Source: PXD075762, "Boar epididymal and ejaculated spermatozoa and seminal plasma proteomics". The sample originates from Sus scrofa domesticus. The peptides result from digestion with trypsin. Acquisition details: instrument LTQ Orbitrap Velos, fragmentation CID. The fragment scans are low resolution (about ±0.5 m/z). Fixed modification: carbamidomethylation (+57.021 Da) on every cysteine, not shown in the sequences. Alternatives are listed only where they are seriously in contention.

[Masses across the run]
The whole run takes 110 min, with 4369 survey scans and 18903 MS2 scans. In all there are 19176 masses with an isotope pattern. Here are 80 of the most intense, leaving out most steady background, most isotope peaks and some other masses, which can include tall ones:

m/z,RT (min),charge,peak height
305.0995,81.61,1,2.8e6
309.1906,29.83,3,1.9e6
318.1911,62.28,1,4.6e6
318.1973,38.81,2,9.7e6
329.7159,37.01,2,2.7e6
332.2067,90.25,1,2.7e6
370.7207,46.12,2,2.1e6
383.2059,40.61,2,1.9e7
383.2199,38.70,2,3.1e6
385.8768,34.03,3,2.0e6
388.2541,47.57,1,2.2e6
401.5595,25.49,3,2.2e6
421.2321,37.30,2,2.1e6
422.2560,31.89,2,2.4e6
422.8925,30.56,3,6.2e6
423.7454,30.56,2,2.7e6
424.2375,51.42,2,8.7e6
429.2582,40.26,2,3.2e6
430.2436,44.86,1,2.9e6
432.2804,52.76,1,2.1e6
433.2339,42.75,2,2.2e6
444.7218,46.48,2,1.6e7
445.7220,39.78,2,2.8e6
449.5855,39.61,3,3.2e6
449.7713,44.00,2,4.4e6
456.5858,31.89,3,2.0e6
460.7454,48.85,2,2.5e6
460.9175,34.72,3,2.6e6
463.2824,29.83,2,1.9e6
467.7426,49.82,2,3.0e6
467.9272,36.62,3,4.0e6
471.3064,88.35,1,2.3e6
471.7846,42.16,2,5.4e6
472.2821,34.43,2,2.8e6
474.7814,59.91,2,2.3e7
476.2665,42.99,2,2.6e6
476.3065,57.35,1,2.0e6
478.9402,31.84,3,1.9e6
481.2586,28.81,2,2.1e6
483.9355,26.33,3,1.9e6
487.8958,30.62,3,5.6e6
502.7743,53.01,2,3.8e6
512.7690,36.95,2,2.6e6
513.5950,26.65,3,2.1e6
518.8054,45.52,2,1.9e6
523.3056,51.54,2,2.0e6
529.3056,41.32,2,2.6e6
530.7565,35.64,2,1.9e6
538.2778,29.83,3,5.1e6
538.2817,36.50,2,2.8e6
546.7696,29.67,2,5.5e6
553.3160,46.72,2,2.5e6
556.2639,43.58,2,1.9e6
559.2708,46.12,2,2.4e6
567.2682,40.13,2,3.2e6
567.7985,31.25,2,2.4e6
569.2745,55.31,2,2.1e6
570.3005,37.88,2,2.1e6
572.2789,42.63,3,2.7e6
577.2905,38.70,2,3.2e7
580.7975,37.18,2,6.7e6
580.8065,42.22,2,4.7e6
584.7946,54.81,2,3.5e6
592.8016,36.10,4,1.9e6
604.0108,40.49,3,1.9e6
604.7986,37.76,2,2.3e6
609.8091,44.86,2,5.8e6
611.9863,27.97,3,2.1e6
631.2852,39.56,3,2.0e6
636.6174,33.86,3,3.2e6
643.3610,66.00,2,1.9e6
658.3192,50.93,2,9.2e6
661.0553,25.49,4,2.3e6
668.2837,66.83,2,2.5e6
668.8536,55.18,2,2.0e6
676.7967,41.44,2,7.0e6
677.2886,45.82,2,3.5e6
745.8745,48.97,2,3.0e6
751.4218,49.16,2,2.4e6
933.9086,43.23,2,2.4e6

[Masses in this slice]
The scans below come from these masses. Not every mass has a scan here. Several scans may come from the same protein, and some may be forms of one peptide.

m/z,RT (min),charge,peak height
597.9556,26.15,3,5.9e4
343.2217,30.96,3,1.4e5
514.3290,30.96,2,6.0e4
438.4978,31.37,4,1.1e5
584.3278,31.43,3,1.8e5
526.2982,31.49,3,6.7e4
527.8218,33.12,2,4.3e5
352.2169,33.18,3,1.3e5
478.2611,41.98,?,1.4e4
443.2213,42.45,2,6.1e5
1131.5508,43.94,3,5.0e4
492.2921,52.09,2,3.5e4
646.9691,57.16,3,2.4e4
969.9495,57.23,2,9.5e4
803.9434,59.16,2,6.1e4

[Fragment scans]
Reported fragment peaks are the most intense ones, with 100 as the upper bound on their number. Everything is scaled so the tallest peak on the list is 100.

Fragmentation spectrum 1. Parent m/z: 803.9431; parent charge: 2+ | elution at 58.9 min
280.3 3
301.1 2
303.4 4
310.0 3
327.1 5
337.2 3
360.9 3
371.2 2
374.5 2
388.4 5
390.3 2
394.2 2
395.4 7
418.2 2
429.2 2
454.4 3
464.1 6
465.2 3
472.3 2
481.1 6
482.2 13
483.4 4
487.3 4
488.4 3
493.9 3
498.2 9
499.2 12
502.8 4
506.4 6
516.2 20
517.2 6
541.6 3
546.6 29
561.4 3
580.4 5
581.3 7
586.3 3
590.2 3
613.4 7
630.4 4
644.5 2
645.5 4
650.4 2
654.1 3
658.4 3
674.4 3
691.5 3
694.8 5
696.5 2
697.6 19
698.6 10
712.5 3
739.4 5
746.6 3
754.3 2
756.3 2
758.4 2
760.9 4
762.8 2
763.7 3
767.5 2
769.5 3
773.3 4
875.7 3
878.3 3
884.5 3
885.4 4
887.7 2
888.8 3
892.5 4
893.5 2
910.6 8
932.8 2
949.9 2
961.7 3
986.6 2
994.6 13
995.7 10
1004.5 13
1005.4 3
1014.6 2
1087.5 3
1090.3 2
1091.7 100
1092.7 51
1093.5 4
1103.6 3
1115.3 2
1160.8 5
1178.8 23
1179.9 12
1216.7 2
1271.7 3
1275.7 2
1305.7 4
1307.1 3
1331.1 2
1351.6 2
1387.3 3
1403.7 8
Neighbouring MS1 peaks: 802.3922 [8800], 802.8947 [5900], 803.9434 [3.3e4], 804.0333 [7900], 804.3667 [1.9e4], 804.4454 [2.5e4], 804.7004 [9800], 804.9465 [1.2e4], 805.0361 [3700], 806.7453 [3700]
Peak annotations: 303.4 is y3 +VGK; 487.3 is y5 +LA; 697.6 is y7 +PI; 994.6 is y10 +PLS; 1091.7 is y11 +P; 546.6 is y11++; 1178.8 is y12 +S; 301.1 is b3 +GNE; 429.2 is b4 +Q; 516.2 is b5 +S; 613.4 is b6 +P; 910.6 is b9 +PLS; 1403.7 is b14; 767.5 is y8-NH3; 1160.8 is y12-H2O; 498.2 is b5-H2O; 499.2 is b5-NH3; 892.5 is b9-H2O; 1103.6 is b11-NH3; 1216.7 is b12-NH3; 517.2 is b5 13C; 698.6 is y7 13C; 995.7 is y10 13C; 1092.7 is y11 13C; 1179.9 is y12 13C
Possible peptides:
#1 GNEQSPPLSPILAVGK, 0.99
Source protein: Calcium-binding tyrosine phosphorylation-regulated protein (CABYR, A0A5G2R5J1)

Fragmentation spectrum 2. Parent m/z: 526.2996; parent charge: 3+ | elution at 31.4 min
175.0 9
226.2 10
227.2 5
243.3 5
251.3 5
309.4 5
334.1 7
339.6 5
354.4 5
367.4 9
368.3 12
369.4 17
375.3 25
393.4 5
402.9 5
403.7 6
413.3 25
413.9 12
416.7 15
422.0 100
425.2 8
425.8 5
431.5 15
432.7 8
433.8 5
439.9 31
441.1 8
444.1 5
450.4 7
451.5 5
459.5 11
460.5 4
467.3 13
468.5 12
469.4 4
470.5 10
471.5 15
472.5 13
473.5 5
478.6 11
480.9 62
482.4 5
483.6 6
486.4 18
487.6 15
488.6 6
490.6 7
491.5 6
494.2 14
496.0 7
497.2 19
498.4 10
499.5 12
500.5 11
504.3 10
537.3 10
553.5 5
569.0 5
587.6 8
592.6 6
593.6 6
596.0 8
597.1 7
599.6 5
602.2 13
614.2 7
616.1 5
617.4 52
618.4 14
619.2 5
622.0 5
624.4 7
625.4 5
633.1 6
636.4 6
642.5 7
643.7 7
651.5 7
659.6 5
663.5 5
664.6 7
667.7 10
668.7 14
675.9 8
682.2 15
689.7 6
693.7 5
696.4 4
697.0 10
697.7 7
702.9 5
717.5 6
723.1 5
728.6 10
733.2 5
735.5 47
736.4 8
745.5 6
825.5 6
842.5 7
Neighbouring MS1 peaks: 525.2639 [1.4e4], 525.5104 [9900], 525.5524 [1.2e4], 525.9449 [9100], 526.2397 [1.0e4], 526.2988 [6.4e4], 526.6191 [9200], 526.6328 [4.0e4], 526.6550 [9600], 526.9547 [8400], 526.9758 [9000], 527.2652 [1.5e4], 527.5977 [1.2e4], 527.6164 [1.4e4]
Peak annotations: 175.0 is y1 +R; 375.3 is y3 +VT; 504.3 is y4 +E; 617.4 is y5 +I; 745.5 is y6 +Q; 842.5 is y7 +P; 422.0 is y7++; 471.5 is y8++ +V; 450.4 is b4; 636.4 is b6 +GE; 735.5 is b7 +V; 368.3 is b7++; 480.9 is b9++ +PQ; 537.3 is b10++ +I; 602.2 is b11++ +E; 486.4 is y4-H2O; 736.4 is b7 13C
Possible peptides:
#1 AKLHGEVPQIEVTR, 0.99
Source protein: RAB11 binding and LisH domain, coiled-coil and HEAT repeat containing (RELCH, A0A4X1TT09)

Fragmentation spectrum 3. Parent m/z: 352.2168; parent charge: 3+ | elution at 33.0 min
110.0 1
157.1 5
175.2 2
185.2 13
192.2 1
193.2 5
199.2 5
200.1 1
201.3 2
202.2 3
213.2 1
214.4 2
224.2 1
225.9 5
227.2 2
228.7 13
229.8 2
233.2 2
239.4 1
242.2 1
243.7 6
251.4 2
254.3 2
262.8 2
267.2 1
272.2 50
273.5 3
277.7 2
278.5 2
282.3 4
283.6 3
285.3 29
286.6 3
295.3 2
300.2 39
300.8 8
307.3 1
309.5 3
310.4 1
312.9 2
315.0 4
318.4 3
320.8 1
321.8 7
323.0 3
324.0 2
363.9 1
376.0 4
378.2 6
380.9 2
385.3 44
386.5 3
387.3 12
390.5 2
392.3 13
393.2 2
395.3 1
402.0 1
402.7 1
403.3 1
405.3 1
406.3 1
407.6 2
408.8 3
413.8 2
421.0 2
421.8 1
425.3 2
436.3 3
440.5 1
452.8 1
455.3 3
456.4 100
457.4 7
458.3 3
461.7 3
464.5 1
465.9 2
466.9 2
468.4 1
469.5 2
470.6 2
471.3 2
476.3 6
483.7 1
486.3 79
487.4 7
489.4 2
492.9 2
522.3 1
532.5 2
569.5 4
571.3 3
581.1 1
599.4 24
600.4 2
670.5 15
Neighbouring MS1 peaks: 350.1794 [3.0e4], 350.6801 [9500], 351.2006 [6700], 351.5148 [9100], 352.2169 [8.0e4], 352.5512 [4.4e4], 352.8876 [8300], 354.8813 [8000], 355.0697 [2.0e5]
Peak annotations: 272.2 is y2 +PR; 385.3 is y3 +L; 456.4 is y4 +A; 228.7 is y4++; 569.5 is y5 +L; 285.3 is y5++; 387.3 is b3 +RTE; 486.3 is b4 +V; 243.7 is b4++; 599.4 is b5 +L; 300.2 is b5++; 670.5 is b6 +A; 392.3 is b7++ +L; 157.1 is y1-H2O; 185.2 is b3-H2O++; 386.5 is y3 13C; 457.4 is y4 13C; 487.4 is b4 13C; 600.4 is b5 13C
Possible peptides:
#1 RTEVLALPR, 0.90
#2 ERSLLPALR, 0.05
More than one peptide fits the precursor and some of the fragments.

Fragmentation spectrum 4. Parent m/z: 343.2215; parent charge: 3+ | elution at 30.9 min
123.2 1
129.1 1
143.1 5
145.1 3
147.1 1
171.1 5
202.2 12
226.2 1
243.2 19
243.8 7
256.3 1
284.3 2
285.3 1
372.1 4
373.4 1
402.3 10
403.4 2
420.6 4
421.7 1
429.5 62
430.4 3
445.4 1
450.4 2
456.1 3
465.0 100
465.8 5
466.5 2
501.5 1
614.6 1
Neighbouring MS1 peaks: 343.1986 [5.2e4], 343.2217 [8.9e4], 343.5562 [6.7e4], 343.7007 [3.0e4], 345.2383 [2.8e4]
Peak annotations: 372.1 is y6++; 429.5 is y7++ +D; 465.0 is y8++ +A; 171.1 is b2 +VA; 243.2 is y2-NH3; 420.6 is y7-H2O++; 143.1 is a2
Possible peptides:
#1 VADKIQLIK, 0.99
Source protein: Phosphoglycerate kinase 2 (PGK2, Q6RI85)

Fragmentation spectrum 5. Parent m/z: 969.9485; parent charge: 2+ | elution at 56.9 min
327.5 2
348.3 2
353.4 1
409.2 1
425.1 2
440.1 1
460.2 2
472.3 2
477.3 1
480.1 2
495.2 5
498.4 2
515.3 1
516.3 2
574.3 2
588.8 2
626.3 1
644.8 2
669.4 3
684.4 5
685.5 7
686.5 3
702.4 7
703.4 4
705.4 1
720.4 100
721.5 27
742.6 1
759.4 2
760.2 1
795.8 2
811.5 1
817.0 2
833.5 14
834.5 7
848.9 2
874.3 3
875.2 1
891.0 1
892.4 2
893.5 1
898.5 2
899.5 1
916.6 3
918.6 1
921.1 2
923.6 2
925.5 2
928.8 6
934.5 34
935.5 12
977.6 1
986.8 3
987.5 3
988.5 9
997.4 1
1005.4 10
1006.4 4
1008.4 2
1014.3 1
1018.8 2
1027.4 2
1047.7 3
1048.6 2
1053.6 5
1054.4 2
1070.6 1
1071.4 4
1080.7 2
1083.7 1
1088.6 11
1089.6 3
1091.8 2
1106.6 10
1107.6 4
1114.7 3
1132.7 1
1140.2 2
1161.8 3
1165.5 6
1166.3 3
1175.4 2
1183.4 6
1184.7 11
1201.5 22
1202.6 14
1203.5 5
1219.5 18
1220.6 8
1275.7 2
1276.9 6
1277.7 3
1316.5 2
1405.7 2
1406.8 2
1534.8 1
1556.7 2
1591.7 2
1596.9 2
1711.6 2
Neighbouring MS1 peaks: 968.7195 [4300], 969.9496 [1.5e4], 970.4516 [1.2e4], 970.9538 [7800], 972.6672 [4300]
Peak annotations: 348.3 is y3 +SNK; 495.2 is y4 +F; 720.4 is y6 +PQ; 833.5 is y7 +L; 934.5 is y8 +T; 1047.7 is y9 +I; 1161.8 is y10 +N; 1276.9 is y11 +D; 1005.4 is b9; 1106.6 is b10 +T; 1219.5 is b11 +L; 702.4 is y6-H2O; 916.6 is y8-H2O; 874.3 is b8-H2O; 987.5 is b9-H2O; 988.5 is b9-NH3; 1088.6 is b10-H2O; 1201.5 is b11-H2O; 721.5 is y6 13C; 834.5 is y7 13C; 935.5 is y8 13C; 1006.4 is b9 13C; 1048.6 is y9 13C; 1089.6 is b10-H2O 13C; 1107.6 is b10 13C; 1220.6 is b11 13C; 1277.7 is y11 13C
Possible peptides:
#1 STDTEEDNITLPQFSNK, 0.99
Source protein: Calcium-binding tyrosine phosphorylation-regulated protein (CABYR, A0A5G2R5J1)

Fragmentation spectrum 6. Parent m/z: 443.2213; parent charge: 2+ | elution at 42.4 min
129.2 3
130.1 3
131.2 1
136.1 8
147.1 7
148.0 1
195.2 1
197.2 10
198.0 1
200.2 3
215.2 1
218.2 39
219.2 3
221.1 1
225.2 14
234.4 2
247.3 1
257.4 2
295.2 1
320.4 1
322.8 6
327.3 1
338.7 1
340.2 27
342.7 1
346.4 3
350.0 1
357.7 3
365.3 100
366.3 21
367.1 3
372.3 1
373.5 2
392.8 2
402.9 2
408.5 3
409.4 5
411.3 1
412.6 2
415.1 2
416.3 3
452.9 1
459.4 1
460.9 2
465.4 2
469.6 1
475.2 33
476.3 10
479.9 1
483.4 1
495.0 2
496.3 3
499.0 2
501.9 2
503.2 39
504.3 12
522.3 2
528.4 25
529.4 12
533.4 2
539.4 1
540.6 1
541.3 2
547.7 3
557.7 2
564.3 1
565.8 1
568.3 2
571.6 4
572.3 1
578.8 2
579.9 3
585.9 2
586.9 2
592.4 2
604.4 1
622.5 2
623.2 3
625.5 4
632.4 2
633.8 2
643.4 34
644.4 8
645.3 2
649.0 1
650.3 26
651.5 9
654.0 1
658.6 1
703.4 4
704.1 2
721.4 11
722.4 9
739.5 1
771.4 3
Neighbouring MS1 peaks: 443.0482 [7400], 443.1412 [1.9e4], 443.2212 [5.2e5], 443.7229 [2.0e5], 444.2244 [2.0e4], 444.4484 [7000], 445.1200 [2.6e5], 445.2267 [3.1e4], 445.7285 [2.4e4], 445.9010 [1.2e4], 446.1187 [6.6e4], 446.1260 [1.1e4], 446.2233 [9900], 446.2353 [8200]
Peak annotations: 147.1 is y1 +K; 218.2 is y2 +A; 365.3 is y3 +F; 528.4 is y4 +Y; 643.4 is y5 +D; 129.2 is y1-H2O; 130.1 is y1-NH3; 200.2 is y2-H2O; 225.2 is b2-H2O; 340.2 is b3-H2O; 503.2 is b4-H2O; 650.3 is b5-H2O; 721.4 is b6-H2O; 136.1 is immonium Y; 366.3 is y3 13C; 504.3 is b4-H2O 13C; 644.4 is y5 13C; 651.5 is b5-H2O 13C
Possible peptides:
#1 ELDYFAK, 0.85
Source protein: Phosphoglycerate kinase 2 (PGK2, Q6RI85)

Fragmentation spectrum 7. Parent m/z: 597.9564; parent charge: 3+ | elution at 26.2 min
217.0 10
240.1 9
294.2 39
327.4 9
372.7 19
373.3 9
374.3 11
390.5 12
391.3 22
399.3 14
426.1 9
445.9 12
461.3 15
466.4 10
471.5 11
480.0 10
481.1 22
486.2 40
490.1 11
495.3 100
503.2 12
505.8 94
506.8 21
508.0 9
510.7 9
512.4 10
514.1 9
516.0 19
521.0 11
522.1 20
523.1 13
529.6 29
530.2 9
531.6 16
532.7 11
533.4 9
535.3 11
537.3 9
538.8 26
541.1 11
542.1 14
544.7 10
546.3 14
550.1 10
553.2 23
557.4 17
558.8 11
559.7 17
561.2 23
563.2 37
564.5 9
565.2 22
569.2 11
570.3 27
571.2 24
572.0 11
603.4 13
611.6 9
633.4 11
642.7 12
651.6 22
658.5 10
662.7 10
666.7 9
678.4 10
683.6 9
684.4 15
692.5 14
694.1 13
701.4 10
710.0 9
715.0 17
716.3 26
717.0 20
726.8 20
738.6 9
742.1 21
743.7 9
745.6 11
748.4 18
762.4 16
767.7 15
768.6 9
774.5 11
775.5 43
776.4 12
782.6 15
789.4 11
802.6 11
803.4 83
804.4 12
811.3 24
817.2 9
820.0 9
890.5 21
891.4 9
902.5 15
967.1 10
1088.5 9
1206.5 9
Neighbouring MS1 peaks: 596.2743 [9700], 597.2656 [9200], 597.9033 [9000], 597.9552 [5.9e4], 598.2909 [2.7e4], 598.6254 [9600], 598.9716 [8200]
Peak annotations: 391.3 is y3 +SER; 490.1 is y4 +V; 294.2 is y5++ +P; 716.3 is y6 +E; 803.4 is y7 +S; 902.5 is y8 +V; 516.0 is y9++ +Q; 399.3 is b3 +REL; 546.3 is b4 +M(+15.99); 633.4 is b5 +S; 762.4 is b6 +E; 890.5 is b7 +Q; 445.9 is b7++; 495.3 is b8++ +V; 538.8 is b9++ +S; 603.4 is b10++ +E; 701.4 is b12++ +PV; 486.2 is b8-H2O++; 804.4 is y7 13C; 891.4 is b7 13C
Possible peptides:
#1 RELM(+15.99)SEQVSEPVSER, 0.99
Source protein: Oxysterol-binding protein (OSBP2, A0A8D1WRX3)

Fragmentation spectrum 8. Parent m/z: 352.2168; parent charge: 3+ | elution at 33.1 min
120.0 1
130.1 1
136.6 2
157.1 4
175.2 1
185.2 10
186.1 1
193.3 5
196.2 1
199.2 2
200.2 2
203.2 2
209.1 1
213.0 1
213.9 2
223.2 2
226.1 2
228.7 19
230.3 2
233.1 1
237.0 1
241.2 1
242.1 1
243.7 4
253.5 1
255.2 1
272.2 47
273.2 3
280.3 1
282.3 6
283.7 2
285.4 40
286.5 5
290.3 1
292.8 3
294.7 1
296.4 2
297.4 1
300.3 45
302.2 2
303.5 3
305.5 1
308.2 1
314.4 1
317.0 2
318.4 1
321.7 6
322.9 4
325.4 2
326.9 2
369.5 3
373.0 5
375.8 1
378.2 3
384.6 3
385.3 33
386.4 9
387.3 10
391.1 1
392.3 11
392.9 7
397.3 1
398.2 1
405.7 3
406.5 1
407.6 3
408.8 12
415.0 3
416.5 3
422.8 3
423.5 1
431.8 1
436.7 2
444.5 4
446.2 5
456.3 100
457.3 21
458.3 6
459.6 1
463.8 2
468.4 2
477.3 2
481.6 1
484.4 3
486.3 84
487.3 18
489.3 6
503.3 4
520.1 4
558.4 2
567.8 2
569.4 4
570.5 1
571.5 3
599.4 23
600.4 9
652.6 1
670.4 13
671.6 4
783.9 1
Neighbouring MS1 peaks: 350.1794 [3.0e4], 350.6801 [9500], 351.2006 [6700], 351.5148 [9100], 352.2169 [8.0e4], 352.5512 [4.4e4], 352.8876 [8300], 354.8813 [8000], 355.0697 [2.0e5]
Same precursor as scan 3 and at about the same time. Shared peaks include scan 3's b6, b7++, y2, y3, y4, y4++, y5 and y5++.
Peak annotations: 272.2 is y2 +PR; 385.3 is y3 +L; 456.3 is y4 +A; 228.7 is y4++; 569.4 is y5 +L; 285.4 is y5++; 387.3 is b3 +RTE; 486.3 is b4 +V; 243.7 is b4++; 599.4 is b5 +L; 300.3 is b5++; 670.4 is b6 +A; 392.3 is b7++ +L; 386.4 is y3 13C; 457.3 is y4 13C; 487.3 is b4 13C; 570.5 is y5 13C; 600.4 is b5 13C; 671.6 is b6 13C
Possible peptides:
#1 RTEVLALPR, 0.90
#2 ERSLLPALR, 0.05
More than one peptide fits the precursor and some of the fragments.

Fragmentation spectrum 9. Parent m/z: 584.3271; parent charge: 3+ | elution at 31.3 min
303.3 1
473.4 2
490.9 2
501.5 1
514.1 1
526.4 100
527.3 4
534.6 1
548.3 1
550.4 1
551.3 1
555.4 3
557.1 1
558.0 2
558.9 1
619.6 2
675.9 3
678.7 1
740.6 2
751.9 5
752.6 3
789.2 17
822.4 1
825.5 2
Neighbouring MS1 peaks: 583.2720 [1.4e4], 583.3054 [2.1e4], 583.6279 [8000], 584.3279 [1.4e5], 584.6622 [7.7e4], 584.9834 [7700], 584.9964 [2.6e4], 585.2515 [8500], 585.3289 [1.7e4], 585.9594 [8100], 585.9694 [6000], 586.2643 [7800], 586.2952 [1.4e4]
Peak annotations: 675.9 is y11++; 740.6 is y12++ +E; 752.6 is y6-H2O; 526.4 is b14+++ or y13+++; 789.2 is y13++ or b14++
Possible peptides:
#1 SSPEIQEPIKPLEKR, 0.99
Source protein: RAB11 binding and LisH domain, coiled-coil and HEAT repeat containing (RELCH, A0A4X1TT09)

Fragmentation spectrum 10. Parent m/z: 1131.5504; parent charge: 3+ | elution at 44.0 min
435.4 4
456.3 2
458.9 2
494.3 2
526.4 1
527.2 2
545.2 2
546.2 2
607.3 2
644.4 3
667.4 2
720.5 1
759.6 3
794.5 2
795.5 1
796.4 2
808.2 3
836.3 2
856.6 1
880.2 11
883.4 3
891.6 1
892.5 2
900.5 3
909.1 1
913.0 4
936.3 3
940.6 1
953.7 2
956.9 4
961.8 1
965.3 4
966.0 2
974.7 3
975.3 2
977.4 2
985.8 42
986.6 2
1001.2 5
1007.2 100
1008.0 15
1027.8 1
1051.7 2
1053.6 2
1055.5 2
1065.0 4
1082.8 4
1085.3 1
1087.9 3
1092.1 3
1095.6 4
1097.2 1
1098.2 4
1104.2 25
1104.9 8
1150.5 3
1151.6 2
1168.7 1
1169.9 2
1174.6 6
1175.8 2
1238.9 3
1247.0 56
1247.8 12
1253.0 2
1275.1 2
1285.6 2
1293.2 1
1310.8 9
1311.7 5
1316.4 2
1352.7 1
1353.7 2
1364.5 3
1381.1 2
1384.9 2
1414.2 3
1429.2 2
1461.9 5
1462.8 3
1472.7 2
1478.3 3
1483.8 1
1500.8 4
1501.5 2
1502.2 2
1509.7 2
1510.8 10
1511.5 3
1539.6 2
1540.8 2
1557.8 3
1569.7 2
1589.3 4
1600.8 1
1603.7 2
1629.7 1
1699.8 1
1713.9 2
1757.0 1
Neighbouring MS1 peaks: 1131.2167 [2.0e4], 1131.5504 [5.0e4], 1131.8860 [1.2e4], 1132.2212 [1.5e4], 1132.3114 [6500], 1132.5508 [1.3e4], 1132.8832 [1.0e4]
Peak annotations: 880.2 is y19++; 1001.2 is y22++ +AGI; 1065.0 is y24++ +GA; 1247.0 is y28++; 1310.8 is y30++ +GA; 1384.9 is y31++ +M(+15.99); 1461.9 is y33++ +PG; 1007.2 is y34+++ +P; 1589.3 is y36++ +GT; 900.5 is b10; 607.3 is b7-H2O; 883.4 is b10-NH3; 1150.5 is b13-NH3; 1104.9 is y25-H2O++ or y25-NH3++; 1151.6 is b13-NH3 13C
Possible peptides:
#1 QSGTPPGM(+15.99)GAPGIPGAAGIGGAGGREPSTTSGGGQLN(+0.98)R, 0.50
#2 QSGTPPGM(+15.99)GAPGIPGAAGIGGAGGREPSTTSGGGQ(+0.98)LNR, 0.15
#3 QSGTPPGM(+15.99)GAPGIPGAAGIGGAGGREPSTTSGGGQLNR selected as M+1, 0.15
#4 QSGTPP(+15.99)GMGAPGIPGAAGIGGAGGREPSTTSGGGQLNR selected as M+1, 0.05
Source protein: RAB11 binding and LisH domain, coiled-coil and HEAT repeat containing (RELCH, A0A4X1TT09)

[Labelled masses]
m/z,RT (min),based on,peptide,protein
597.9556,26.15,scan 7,RELM(+15.99)SEQVSEPVSER,OSBP2
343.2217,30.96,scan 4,VADKIQLIK,PGK2
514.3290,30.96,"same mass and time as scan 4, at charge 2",VADKIQLIK,PGK2
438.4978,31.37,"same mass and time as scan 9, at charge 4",SSPEIQEPIKPLEKR,RELCH
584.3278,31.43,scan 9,SSPEIQEPIKPLEKR,RELCH
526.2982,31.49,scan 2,AKLHGEVPQIEVTR,RELCH
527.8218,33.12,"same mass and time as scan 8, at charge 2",RTEVLALPR,-
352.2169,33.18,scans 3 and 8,RTEVLALPR,-
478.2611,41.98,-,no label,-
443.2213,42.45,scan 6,ELDYFAK,PGK2
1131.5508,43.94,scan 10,QSGTPPGM(+15.99)GAPGIPGAAGIGGAGGREPSTTSGGGQLN(+0.98)R (modification uncertain),RELCH
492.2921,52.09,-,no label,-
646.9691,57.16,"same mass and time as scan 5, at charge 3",STDTEEDNITLPQFSNK,CABYR
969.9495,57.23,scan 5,STDTEEDNITLPQFSNK,CABYR
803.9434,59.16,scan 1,GNEQSPPLSPILAVGK,CABYR

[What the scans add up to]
- Scans 1 and 5: 2 peptides of Calcium-binding tyrosine phosphorylation-regulated protein (CABYR, A0A5G2R5J1). These scans cover residues 103-119 and 332-347 of its 490 residues.
- Scans 2, 9 and 10: 3 peptides of RAB11 binding and LisH domain, coiled-coil and HEAT repeat containing (RELCH, A0A4X1TT09). These scans cover residues 138-175, 241-255 and 771-784 of its 1257 residues.
- Scans 4 and 6: 2 peptides of Phosphoglycerate kinase 2 (PGK2, Q6RI85). These scans cover residues 193-199 and 217-225 of its 417 residues.